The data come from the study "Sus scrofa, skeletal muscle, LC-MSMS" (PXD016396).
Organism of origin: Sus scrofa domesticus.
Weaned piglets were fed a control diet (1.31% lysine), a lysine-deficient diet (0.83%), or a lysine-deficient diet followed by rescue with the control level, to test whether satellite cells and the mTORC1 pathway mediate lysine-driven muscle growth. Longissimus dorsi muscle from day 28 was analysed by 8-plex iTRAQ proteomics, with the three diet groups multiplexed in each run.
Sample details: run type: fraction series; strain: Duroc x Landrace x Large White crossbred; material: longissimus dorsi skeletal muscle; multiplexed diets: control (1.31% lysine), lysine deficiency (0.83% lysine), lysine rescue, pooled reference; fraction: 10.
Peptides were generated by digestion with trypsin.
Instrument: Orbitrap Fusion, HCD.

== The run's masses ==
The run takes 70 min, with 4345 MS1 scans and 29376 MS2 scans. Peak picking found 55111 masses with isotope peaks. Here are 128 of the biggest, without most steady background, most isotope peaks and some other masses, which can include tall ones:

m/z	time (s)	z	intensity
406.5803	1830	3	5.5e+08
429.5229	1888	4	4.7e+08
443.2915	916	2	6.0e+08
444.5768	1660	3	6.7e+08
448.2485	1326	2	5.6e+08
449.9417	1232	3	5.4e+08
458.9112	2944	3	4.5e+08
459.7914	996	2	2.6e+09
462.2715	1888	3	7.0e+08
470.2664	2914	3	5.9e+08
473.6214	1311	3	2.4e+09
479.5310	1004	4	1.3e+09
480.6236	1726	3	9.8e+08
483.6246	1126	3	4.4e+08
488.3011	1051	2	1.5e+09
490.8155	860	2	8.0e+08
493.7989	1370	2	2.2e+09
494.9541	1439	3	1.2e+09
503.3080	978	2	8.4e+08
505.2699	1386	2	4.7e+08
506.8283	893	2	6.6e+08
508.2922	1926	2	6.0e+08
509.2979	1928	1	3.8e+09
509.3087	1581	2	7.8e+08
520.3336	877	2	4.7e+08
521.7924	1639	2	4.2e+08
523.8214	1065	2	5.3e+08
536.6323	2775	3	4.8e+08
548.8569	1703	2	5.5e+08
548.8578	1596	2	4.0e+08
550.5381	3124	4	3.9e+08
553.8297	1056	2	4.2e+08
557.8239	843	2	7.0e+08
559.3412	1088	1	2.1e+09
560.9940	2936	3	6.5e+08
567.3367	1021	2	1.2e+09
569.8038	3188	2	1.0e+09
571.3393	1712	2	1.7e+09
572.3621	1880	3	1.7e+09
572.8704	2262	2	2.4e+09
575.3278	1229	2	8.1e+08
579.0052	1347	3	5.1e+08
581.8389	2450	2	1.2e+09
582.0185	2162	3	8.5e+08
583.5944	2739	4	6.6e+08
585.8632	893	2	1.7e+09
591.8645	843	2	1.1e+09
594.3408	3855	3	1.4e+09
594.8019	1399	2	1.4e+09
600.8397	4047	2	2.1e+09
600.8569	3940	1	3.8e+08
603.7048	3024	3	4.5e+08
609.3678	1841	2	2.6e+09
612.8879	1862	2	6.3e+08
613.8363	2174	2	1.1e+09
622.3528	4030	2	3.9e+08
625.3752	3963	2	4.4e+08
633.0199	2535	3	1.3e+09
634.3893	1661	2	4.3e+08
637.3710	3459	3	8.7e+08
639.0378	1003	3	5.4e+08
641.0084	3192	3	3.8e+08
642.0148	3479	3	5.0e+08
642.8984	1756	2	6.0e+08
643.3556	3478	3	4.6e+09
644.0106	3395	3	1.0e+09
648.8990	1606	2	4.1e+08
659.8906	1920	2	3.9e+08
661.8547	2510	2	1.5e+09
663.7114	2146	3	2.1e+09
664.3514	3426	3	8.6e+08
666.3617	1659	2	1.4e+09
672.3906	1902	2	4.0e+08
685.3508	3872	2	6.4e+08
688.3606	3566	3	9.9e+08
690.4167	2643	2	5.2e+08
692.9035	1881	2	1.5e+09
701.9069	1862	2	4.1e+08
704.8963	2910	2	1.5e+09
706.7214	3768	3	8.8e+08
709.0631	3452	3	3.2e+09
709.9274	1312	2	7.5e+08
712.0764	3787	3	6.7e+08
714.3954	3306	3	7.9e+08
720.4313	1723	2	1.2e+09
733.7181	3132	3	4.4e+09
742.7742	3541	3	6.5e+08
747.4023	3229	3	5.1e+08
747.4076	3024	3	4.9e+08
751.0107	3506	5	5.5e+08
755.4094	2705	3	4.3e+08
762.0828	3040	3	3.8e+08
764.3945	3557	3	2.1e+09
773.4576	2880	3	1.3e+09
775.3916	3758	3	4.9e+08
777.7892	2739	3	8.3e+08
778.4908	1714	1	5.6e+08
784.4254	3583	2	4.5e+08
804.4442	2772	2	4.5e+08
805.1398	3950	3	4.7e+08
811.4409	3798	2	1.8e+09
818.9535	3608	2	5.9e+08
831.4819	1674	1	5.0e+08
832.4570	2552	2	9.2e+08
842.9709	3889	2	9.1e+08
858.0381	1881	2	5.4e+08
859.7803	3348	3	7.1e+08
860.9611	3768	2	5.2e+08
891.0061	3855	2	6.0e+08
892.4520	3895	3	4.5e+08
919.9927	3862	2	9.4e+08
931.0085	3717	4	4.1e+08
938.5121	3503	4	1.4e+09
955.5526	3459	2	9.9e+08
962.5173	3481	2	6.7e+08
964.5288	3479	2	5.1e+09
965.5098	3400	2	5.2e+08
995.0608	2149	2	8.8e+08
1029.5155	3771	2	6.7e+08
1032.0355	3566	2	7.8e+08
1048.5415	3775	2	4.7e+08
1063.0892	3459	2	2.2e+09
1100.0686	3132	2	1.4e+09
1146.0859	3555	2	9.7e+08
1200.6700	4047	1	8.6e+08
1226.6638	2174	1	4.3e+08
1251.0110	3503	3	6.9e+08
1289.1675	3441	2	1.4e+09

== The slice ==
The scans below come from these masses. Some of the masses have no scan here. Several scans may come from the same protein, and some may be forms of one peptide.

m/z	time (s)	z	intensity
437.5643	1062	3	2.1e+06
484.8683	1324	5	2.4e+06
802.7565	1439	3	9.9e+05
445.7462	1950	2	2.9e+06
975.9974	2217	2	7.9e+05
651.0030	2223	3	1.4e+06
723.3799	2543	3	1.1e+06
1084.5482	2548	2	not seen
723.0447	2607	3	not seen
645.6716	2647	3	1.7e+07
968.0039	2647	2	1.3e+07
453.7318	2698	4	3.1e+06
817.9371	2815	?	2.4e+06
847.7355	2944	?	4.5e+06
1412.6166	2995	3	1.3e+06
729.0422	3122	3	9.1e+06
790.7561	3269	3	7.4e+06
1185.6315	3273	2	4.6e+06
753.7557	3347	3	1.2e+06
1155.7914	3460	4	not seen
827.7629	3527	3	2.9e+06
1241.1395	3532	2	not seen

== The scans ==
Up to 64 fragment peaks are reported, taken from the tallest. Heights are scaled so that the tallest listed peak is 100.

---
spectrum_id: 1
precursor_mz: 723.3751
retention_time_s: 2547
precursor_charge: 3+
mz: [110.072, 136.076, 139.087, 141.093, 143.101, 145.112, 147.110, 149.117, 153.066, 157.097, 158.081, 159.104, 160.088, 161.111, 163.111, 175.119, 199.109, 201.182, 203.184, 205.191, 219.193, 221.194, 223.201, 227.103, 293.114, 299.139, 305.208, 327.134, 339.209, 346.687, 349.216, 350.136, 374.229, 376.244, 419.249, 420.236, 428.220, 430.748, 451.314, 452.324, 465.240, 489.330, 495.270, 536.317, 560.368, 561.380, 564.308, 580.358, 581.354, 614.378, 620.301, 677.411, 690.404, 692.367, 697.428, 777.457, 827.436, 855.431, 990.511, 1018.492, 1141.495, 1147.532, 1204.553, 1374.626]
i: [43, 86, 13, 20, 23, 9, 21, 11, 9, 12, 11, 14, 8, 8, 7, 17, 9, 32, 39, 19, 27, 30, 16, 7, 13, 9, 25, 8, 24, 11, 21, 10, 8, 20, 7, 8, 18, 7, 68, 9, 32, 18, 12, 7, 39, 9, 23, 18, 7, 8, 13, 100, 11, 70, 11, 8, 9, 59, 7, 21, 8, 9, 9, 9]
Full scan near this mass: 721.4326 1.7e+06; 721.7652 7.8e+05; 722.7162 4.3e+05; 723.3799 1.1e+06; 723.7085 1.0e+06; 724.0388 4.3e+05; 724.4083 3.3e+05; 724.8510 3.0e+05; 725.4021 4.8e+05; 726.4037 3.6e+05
Putative IDs:
* (itraq8)-C(cam)VQYYEGSTVPEK(itraq8): 99%
Protein: Haptoglobin (HP, Q8SPS7)
Interpreted peaks: 136.076 Y immonium; 199.109 int PE-CO; 227.103 int PE; 293.114 int YE; 299.139 int YY-CO; 327.134 int YY; 339.209 y3^2; 350.136 int YEG; 430.748 y5-NH3^2; 451.314 y1; 465.240 b1; 536.317 a2; 564.308 b2; 580.358 y2; 677.411 y3; 692.367 b3; 827.436 a4; 855.431 b4; 1018.492 b5; 1147.532 b6; 1204.553 b7; 1374.626 b9-H2O

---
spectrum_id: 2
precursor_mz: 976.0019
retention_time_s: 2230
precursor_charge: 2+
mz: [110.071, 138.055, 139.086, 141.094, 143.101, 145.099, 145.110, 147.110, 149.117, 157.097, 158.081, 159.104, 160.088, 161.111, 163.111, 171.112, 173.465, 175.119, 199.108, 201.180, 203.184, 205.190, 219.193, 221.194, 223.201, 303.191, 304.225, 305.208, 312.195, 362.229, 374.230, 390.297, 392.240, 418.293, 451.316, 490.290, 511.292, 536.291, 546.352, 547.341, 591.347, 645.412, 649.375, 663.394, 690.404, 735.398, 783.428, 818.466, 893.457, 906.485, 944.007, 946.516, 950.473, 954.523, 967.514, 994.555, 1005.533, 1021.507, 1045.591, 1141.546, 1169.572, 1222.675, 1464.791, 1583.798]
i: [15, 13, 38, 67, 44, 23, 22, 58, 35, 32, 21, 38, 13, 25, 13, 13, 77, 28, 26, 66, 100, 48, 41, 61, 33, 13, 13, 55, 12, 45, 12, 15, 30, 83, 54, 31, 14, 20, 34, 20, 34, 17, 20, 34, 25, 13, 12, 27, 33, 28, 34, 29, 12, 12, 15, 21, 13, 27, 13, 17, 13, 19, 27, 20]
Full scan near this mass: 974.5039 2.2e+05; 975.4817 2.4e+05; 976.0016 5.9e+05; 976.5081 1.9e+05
Putative IDs:
* (itraq8)-SSGIEN(deam)GAFQGM(ox)K(itraq8): 80%
Protein: Decorin (DCN, Q9XSD9), if the peptide is right
Interpreted peaks: 392.240 b1; 451.316 y1; 536.291 b3; 649.375 b4; 783.428 y4; 893.457 b6; 944.007 prec-CH4SO^2; 950.473 b7; 994.555 y7-CH4SO; 1021.507 b8

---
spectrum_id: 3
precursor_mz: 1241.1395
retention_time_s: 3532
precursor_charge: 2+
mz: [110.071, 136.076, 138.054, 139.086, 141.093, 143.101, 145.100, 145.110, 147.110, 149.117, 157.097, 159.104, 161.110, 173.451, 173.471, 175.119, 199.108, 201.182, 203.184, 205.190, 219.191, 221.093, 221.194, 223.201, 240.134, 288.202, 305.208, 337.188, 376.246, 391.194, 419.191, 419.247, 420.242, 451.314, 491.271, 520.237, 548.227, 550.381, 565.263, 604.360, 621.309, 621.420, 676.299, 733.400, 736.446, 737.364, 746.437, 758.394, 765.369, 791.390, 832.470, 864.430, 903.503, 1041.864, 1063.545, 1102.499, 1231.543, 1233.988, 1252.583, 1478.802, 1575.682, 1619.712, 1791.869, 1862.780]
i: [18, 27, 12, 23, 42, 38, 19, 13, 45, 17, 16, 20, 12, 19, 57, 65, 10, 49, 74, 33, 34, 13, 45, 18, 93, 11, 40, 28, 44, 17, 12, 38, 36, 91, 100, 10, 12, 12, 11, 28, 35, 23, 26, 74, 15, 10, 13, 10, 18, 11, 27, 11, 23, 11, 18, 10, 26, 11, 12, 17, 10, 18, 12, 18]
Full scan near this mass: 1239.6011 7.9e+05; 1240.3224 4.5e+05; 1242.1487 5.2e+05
Putative IDs:
* (itraq8)-ADIEVAC(cam)YGYEGIDAVK(itraq8): 99%
Protein: Eukaryotic translation initiation factor 2 subunit 1 (EIF2S1, P20460)
Interpreted peaks: 136.076 Y immonium; 376.246 b1; 451.314 y1; 491.271 b2; 550.381 y2; 604.360 b3; 621.420 y3; 733.400 b4; 736.446 y4; 832.470 b5; 903.503 b6; 1063.545 b7
Apparently also in the isolation window: (itraq8)-NSDGSVSWDEYNIQMYDR (2+), giving 175.119 y1; 621.309 b3; 765.369 b5; 864.430 b6; 1102.499 y8; 1862.780 y15

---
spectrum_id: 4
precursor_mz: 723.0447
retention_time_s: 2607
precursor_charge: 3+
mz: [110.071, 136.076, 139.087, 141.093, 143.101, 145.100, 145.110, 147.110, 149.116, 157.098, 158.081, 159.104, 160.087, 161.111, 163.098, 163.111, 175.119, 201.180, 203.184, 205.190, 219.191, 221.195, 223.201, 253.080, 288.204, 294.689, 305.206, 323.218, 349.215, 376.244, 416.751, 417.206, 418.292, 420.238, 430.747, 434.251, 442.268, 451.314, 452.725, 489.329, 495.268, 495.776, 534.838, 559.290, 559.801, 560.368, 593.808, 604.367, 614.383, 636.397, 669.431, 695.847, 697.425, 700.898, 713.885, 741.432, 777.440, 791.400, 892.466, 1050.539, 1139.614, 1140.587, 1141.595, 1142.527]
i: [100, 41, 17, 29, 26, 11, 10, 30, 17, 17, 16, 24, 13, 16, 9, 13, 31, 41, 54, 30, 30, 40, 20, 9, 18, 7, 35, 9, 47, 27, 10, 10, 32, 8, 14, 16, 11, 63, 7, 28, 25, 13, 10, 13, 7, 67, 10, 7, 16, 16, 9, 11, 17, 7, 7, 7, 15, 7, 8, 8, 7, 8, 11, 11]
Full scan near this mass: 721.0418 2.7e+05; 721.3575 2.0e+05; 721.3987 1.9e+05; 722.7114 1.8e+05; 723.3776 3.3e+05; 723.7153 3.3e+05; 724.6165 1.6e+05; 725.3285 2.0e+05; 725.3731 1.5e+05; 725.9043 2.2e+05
Putative IDs:
* (itraq8)-AIAHYEQSADYYK(itraq8): 99%
Protein: NSF attachment protein alpha (A0A8D1BL34)
Interpreted peaks: 110.071 H immonium; 136.076 Y immonium; 349.215 b4^2; 376.244 b1; 430.747 b5^2; 451.314 y1; 489.329 b2; 495.268 b6^2; 559.290 b7^2; 560.368 b3; 593.808 b8-H2O^2; 614.383 y2; 669.431 a4; 695.847 b10^2; 697.425 b4; 777.440 y3; 892.466 y4; 1050.539 y6

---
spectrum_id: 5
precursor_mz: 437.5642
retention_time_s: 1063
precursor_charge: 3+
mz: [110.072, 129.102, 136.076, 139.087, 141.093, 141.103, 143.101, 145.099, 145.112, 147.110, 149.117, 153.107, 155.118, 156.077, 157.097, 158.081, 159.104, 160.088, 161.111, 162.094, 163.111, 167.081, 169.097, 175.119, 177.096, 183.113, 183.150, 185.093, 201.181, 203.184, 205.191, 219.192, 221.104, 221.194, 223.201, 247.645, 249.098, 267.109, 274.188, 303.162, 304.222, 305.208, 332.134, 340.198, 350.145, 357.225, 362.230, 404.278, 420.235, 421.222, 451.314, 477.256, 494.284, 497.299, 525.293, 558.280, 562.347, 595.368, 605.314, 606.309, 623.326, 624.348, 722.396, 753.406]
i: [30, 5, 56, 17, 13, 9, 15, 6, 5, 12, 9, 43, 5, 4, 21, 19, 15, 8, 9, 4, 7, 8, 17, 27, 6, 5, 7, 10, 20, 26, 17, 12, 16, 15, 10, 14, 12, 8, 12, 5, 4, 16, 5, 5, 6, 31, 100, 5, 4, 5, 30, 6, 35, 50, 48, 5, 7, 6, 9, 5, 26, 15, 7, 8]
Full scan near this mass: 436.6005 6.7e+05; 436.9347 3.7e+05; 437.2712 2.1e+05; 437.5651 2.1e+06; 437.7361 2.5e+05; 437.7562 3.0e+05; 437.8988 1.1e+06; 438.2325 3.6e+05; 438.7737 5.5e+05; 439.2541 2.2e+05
Putative IDs:
* (itraq8)-GYVEHM(ox)VR: 99%
Protein: Haptoglobin (HP, Q8SPS7)
Interpreted peaks: 110.072 H immonium; 136.076 Y immonium; 175.119 y1; 274.188 y2; 357.225 y3-CH4SO; 362.230 b1; 421.222 y3; 494.284 y4-CH4SO; 497.299 a2; 525.293 b2; 558.280 y4; 623.326 y5-CH4SO; 722.396 y6-CH4SO; 753.406 b4

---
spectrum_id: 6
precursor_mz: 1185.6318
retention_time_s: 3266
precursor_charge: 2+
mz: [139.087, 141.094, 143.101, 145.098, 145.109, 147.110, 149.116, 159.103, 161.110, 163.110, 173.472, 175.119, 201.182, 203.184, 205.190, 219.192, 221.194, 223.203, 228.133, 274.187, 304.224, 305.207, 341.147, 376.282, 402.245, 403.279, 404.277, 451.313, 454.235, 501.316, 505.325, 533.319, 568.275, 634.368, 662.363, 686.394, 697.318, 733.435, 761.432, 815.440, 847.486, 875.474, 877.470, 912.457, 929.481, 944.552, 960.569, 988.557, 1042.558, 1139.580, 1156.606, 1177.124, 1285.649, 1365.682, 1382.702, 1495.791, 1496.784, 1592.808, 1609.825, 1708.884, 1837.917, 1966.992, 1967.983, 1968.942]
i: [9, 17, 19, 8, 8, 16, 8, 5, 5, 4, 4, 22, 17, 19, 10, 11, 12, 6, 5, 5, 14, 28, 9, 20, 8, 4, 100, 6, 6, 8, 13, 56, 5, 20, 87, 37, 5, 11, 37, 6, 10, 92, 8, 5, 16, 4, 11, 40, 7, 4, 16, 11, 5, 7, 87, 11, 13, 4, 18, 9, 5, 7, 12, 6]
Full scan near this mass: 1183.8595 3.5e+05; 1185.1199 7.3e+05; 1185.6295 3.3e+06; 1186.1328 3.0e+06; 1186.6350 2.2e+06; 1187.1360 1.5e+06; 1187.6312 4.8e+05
Putative IDs:
* (itraq8)-VEEVNLPENINEGQVQVR: 99%
Protein: Prostaglandin reductase 2 (PTGR2, A0A8D0QAL7)
Interpreted peaks: 175.119 y1; 228.133 int NL; 274.187 y2; 341.147 int PEN; 376.282 a1; 402.245 y3; 404.277 b1; 501.316 y4; 505.325 a2; 533.319 b2; 568.275 int PENIN; 634.368 a3; 662.363 b3; 686.394 y6; 697.318 int PENINE; 733.435 a4; 761.432 b4; 815.440 y7; 847.486 a5; 875.474 b5; 912.457 y8-NH3; 929.481 y8; 960.569 a6; 988.557 b6; 1042.558 y9; 1139.580 y10-NH3; 1156.606 y10; 1177.124 prec-NH3^2; 1285.649 y11; 1365.682 y12-NH3; 1382.702 y12; 1495.791 y13; 1496.784 y13+i; 1592.808 y14-NH3; 1609.825 y14; 1708.884 y15; 1837.917 y16; 1966.992 y17; 1967.983 y17+i

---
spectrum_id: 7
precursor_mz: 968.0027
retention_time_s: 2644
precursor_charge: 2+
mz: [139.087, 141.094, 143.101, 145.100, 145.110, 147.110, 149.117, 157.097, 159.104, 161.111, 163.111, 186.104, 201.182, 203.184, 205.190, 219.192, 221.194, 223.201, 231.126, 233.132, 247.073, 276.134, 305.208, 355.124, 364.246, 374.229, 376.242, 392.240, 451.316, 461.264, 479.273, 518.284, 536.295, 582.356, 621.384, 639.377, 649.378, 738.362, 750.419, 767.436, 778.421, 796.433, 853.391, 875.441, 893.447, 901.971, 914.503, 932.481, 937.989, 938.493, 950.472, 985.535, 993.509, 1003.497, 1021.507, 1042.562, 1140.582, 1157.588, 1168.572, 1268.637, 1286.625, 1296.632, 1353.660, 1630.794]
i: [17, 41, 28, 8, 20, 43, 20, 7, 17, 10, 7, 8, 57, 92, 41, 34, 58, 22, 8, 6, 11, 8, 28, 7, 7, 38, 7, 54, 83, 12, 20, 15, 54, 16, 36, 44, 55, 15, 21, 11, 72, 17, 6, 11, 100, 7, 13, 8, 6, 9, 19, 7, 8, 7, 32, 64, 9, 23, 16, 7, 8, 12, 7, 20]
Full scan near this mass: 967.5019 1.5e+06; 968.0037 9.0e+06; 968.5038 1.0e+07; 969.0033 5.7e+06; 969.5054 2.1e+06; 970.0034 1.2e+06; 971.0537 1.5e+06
Putative IDs:
* (itraq8)-SSGIEN(deam)GAFQGMK(itraq8): 99%
Protein: Decorin (DCN, Q9XSD9)
Interpreted peaks: 276.134 int FQ; 364.246 a1; 392.240 b1; 451.316 y1; 461.264 b2-H2O; 479.273 b2; 518.284 b3-H2O; 536.295 b3; 582.356 y2; 621.384 a4; 639.377 y3; 649.378 b4; 767.436 y4; 778.421 b5; 875.441 b6-H2O; 893.447 b6; 914.503 y5; 950.472 b7; 985.535 y6; 993.509 a8; 1003.497 b8-H2O; 1021.507 b8; 1042.562 y7; 1140.582 a9; 1157.588 y8; 1168.572 b9; 1268.637 a10; 1286.625 y9; 1296.632 b10; 1353.660 b11

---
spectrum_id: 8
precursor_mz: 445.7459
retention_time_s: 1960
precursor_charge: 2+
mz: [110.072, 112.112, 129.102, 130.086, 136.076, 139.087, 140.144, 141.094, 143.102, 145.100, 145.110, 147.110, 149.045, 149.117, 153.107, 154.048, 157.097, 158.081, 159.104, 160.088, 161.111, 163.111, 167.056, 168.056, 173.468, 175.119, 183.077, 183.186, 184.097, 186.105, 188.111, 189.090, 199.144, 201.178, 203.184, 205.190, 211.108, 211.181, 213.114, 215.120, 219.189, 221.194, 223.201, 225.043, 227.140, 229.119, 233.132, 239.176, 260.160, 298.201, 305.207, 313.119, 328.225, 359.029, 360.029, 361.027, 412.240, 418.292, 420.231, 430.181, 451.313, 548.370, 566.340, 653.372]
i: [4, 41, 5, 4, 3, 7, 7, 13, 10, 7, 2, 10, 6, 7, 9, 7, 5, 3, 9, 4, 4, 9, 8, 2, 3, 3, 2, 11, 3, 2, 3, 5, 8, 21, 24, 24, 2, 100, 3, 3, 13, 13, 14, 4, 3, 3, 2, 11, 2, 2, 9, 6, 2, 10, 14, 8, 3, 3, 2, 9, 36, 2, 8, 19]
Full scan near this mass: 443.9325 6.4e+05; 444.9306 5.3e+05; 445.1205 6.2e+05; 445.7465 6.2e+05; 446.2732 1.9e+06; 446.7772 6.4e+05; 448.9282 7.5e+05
Putative IDs: none found

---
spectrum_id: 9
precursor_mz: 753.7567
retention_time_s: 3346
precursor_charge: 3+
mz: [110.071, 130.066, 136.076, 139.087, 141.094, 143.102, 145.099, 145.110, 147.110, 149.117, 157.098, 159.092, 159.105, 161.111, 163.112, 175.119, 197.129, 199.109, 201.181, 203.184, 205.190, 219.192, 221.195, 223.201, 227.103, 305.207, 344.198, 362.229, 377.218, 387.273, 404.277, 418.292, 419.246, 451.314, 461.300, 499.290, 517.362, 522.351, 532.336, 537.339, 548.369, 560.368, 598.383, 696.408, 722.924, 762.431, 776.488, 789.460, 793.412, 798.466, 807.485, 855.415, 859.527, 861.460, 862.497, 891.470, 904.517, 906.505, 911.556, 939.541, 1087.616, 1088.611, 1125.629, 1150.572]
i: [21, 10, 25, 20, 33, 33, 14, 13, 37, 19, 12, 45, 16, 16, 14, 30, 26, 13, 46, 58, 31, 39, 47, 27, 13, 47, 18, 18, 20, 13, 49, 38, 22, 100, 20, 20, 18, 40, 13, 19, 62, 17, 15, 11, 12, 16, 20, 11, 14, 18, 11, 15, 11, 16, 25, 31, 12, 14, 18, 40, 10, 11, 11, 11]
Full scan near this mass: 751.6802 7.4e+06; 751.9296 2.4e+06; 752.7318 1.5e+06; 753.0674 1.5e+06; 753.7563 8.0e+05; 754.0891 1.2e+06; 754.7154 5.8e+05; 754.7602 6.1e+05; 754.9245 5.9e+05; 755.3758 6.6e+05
Putative IDs:
* (itraq8)-VLTTGYWPTQSATPK(itraq8) isolated at M+1: 98%
Protein: Cullin-3 (CUL3, A0A8D1TP15)
Interpreted peaks: 136.076 Y immonium; 159.092 W immonium; 404.277 b1; 451.314 y1; 517.362 b2; 548.369 y2; 776.488 b5; 807.485 y5; 939.541 b6; 1125.629 b7

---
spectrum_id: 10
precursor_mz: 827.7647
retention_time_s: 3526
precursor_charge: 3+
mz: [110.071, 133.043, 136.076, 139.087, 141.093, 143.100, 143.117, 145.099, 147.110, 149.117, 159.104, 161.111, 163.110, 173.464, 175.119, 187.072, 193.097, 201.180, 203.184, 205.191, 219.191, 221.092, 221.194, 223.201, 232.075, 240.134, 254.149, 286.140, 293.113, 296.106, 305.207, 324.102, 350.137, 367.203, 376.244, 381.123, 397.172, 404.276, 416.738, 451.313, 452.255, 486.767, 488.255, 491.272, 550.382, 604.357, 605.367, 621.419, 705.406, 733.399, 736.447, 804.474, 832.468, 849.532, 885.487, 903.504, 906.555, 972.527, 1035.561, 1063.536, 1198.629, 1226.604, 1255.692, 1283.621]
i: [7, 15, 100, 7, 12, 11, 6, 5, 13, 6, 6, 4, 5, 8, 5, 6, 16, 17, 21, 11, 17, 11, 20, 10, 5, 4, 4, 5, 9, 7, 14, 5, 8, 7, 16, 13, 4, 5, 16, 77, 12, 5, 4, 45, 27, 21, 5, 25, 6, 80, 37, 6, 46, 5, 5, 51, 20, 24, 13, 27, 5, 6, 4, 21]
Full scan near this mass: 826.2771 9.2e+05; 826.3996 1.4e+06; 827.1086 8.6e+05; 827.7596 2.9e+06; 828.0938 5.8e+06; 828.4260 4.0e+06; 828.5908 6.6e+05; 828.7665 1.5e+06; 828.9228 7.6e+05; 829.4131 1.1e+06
Same neutral mass as scan 3, at another charge and at about the same time. Shared peaks include that scan's b4, b5, b6, b7, y1, y2, y3 and y4.
Putative IDs:
* (itraq8)-ADIEVAC(cam)YGYEGIDAVK(itraq8): 99%
Protein: Eukaryotic translation initiation factor 2 subunit 1 (EIF2S1, P20460)
Interpreted peaks: 133.043 C(cam) immonium; 136.076 Y immonium; 187.072 int EG; 193.097 int YG-CO; 221.092 int YG; 232.075 int AC(cam); 286.140 int GID; 293.113 int YE; 296.106 int C(cam)Y-CO; 324.102 int C(cam)Y; 376.244 b1; 381.123 int C(cam)YG; 451.313 y1; 491.272 b2; 550.382 y2; 604.357 b3; 621.419 y3; 705.406 a4; 733.399 b4; 736.447 y4; 804.474 a5; 832.468 b5; 849.532 y5; 885.487 b6-H2O; 903.504 b6; 906.555 y6; 1063.536 b7; 1226.604 b8; 1255.692 y9; 1283.621 b9

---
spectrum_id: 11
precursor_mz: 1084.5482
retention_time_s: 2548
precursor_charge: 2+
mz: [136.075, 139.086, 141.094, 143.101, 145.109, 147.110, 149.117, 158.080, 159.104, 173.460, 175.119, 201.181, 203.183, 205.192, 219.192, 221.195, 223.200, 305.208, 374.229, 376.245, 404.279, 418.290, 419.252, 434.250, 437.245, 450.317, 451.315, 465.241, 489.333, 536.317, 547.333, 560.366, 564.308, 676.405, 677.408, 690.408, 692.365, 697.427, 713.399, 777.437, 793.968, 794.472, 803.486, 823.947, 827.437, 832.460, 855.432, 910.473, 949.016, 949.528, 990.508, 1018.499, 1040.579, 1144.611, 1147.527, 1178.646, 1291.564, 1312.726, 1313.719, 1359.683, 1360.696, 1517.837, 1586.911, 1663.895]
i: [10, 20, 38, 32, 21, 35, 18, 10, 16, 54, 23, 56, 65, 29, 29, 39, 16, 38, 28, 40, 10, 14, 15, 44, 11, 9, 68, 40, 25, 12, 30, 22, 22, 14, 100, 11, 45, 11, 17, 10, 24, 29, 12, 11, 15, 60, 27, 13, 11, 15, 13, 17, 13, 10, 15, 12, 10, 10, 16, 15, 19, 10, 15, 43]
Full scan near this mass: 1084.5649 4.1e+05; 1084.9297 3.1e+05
Same neutral mass as scan 1, in a different charge state and at about the same time. Shared peaks include scan 1's b1, b2, b3, b4, b5, b6, y1 and y3.
Putative IDs:
* (itraq8)-C(cam)VQYYEGSTVPEK(itraq8): 99%
Protein: Haptoglobin (HP, Q8SPS7)
Interpreted peaks: 136.075 Y immonium; 437.245 a1; 451.315 y1; 465.241 b1; 536.317 a2; 564.308 b2; 677.408 y3; 692.365 b3; 827.437 a4; 855.432 b4; 1018.499 b5; 1147.527 b6

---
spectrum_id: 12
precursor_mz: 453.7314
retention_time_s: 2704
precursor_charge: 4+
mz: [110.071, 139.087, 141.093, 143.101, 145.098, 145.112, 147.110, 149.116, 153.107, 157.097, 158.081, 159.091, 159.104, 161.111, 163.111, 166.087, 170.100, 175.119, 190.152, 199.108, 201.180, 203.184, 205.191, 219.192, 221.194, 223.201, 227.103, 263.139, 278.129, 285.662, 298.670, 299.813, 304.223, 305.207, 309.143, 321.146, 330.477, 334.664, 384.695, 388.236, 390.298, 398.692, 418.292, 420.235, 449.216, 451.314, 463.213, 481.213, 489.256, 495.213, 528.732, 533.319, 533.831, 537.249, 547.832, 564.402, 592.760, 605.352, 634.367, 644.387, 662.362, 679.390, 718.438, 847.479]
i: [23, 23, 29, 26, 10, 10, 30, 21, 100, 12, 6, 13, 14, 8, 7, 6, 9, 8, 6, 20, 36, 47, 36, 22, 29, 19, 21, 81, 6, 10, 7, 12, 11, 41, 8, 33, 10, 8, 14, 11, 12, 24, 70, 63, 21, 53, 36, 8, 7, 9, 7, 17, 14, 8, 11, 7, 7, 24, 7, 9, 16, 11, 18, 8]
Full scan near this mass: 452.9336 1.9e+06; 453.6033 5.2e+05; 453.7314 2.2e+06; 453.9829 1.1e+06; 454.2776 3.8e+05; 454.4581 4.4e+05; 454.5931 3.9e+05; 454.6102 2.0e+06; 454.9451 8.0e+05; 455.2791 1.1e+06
Putative IDs: no peptide assigned

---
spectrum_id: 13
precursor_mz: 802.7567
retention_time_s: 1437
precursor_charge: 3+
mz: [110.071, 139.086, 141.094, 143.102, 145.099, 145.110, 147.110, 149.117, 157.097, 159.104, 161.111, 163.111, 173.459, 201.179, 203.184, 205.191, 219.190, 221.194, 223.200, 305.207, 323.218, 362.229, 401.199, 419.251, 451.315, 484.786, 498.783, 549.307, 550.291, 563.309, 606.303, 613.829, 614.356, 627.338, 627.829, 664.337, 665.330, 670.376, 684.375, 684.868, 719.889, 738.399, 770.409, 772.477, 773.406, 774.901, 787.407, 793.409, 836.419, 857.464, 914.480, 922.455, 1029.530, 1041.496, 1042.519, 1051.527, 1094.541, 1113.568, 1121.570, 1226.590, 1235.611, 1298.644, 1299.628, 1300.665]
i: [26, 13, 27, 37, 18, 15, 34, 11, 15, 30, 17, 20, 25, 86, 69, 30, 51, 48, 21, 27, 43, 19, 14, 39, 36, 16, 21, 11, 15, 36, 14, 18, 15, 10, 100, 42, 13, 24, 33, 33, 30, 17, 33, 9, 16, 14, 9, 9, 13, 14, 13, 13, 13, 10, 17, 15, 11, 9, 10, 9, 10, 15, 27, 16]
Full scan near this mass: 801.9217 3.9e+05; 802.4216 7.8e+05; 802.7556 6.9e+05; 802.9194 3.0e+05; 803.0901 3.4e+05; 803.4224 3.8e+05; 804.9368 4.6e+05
Putative IDs: no confident match

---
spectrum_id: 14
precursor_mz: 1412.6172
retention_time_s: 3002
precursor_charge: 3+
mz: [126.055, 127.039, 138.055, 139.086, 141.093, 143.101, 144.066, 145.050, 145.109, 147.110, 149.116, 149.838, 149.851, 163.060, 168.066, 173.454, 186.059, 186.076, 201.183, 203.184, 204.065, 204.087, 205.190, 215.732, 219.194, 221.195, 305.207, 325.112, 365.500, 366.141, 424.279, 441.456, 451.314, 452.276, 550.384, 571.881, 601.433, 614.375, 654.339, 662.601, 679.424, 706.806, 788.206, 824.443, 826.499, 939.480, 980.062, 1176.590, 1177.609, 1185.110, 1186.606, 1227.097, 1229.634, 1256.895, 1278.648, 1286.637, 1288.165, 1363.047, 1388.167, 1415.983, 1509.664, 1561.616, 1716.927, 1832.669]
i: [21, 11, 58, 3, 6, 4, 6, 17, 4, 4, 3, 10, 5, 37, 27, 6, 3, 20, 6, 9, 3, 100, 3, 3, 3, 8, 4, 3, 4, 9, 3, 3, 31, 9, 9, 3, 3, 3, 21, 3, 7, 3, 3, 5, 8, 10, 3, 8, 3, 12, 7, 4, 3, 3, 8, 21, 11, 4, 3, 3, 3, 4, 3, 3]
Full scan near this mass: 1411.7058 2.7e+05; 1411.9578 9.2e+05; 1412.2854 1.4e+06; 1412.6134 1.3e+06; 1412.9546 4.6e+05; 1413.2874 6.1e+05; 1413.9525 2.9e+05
Putative IDs:
* (itraq8)-FSDGLDSN(HexNAc2Hex9)SSTQFEVK(itraq8) isolated at M+2: 90%
Protein: C4a anaphylatoxin (A0A8D1JAI8)
Interpreted peaks: 138.055 oxonium HexNAc fragment; 144.066 oxonium HexNAc fragment; 168.066 oxonium HexNAc-2H2O; 186.076 oxonium HexNAc-H2O; 204.087 oxonium HexNAc; 366.141 oxonium HexHexNAc; 424.279 a1; 451.314 y1; 452.276 b1; 550.384 y2; 654.339 b3; 679.424 y3; 824.443 b5; 826.499 y4; 939.480 b6; 1185.110 Y0^2; 1286.637 Y1^2; 1388.167 Y2^2

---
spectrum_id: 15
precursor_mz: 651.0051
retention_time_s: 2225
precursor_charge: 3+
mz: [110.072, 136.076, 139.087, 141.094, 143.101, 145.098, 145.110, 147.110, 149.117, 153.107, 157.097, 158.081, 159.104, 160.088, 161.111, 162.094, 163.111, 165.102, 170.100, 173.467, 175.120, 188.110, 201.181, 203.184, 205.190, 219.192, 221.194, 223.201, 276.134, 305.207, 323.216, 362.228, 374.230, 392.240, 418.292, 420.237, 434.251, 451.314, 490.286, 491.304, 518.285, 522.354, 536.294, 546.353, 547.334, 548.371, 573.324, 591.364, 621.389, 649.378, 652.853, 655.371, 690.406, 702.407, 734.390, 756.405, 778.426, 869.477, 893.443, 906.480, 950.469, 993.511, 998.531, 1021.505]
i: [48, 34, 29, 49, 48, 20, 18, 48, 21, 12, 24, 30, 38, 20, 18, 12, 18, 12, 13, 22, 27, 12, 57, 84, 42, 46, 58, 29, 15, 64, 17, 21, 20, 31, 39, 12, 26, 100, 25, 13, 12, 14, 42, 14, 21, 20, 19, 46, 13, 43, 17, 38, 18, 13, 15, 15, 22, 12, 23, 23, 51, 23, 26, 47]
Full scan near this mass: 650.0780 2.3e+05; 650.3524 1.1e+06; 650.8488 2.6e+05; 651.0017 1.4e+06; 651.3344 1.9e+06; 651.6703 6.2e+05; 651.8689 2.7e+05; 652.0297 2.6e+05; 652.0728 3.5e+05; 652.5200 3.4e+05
Relative to scan 7, the neutral mass is about 16.00 Da heavier. The peaks in common include that scan's b1, b3, b4, b5, b6, b7, b8 and y1. Shifted by that mass: that scan's y3 to 655.371.
Putative IDs:
* (itraq8)-SSGIEN(deam)GAFQGM(ox)K(itraq8): 99%
Protein: Decorin (DCN, Q9XSD9)
Interpreted peaks: 276.134 int GAF; 392.240 b1; 451.314 y1; 518.285 b3-H2O; 536.294 b3; 649.378 b4; 655.371 y3; 778.426 b5; 893.443 b6; 950.469 b7; 993.511 a8; 1021.505 b8

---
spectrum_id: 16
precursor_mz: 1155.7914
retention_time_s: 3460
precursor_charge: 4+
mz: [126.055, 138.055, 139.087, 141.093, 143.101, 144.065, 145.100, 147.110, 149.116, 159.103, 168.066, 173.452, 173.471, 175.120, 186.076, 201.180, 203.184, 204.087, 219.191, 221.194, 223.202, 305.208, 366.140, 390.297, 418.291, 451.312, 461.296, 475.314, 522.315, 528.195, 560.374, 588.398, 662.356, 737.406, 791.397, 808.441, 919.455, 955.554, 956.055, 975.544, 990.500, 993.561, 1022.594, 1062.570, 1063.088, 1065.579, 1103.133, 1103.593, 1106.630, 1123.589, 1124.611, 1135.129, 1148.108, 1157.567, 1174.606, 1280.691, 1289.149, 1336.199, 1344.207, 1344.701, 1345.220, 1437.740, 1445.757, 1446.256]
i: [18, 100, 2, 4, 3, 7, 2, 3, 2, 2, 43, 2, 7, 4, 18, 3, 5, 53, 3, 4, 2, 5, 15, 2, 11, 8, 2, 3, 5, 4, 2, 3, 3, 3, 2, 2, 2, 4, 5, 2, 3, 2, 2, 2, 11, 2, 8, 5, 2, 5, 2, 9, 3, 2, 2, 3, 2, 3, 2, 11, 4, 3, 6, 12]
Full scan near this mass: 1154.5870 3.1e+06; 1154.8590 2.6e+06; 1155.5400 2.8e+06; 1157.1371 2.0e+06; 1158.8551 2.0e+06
Putative IDs:
* (itraq8)-LGLGFNSISTVDNGSLANTPHLR, glycosylated (about 1931 Da of glycan, composition uncertain), taking the precursor as the M+2 isotope peak: 90%
Protein: Decorin (DCN, Q9XSD9)
Interpreted peaks: 138.055 oxonium HexNAc fragment; 144.065 oxonium HexNAc fragment; 168.066 oxonium HexNAc-2H2O; 175.120 y1; 186.076 oxonium HexNAc-H2O; 204.087 oxonium HexNAc; 305.208 cleaved tag; 366.140 oxonium HexHexNAc; 390.297 a1; 418.291 b1; 475.314 b2; 522.315 y4; 528.195 oxonium Hex2HexNAc; 588.398 b3; 737.406 y6; 791.397 y15^2; 808.441 y7; 975.544 b7-H2O; 993.561 b7; 1065.579 y10; 1106.630 b8; 1344.207 Y0^2; 1445.757 Y1^2; 1446.256 Y1^2+i

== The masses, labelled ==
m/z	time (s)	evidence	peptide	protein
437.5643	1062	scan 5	(itraq8)-GYVEHM(ox)VR	HP
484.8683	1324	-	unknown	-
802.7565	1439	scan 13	unknown	-
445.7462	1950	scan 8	unknown	-
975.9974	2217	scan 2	(itraq8)-SSGIEN(deam)GAFQGM(ox)K(itraq8) (uncertain)	DCN, if the peptide is right
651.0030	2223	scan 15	(itraq8)-SSGIEN(deam)GAFQGM(ox)K(itraq8)	DCN
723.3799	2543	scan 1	(itraq8)-C(cam)VQYYEGSTVPEK(itraq8)	HP
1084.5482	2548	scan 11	(itraq8)-C(cam)VQYYEGSTVPEK(itraq8)	HP
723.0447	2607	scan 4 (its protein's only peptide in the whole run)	(itraq8)-AIAHYEQSADYYK(itraq8)	NSF attachment protein alpha (A0A8D1BL34) (rests on one peptide)
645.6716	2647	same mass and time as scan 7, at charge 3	(itraq8)-SSGIEN(deam)GAFQGMK(itraq8)	DCN
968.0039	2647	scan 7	(itraq8)-SSGIEN(deam)GAFQGMK(itraq8)	DCN
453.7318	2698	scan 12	unknown	-
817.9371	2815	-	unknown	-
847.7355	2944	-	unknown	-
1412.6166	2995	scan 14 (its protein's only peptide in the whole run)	(itraq8)-FSDGLDSN(HexNAc2Hex9)SSTQFEVK(itraq8) isolated at M+2	C4a anaphylatoxin (A0A8D1JAI8) (rests on one peptide)
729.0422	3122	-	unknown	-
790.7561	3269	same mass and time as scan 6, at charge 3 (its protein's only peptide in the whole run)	(itraq8)-VEEVNLPENINEGQVQVR	PTGR2 (rests on one peptide)
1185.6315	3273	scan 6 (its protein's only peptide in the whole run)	(itraq8)-VEEVNLPENINEGQVQVR	PTGR2 (rests on one peptide)
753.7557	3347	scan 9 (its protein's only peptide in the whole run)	(itraq8)-VLTTGYWPTQSATPK(itraq8) isolated at M+1	CUL3 (rests on one peptide)
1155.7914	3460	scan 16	(itraq8)-LGLGFNSISTVDNGSLANTPHLR, glycosylated (about 1931 Da of glycan, composition uncertain), taking the precursor as the M+2 isotope peak	DCN
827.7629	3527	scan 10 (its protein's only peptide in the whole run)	(itraq8)-ADIEVAC(cam)YGYEGIDAVK(itraq8)	EIF2S1 (rests on one peptide)
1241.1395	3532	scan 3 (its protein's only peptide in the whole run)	(itraq8)-ADIEVAC(cam)YGYEGIDAVK(itraq8)	EIF2S1 (rests on one peptide)

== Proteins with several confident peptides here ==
- Scans 1, 5 and 11: 2 peptides of Haptoglobin (HP, Q8SPS7). These scans cover residues 42-49 and 250-262 of its 347 residues.
- Scans 7, 15 and 16: 2 peptides of Decorin (DCN, Q9XSD9). These scans cover residues 189-201 and 251-273 of its 360 residues. Scan 2 may belong here too.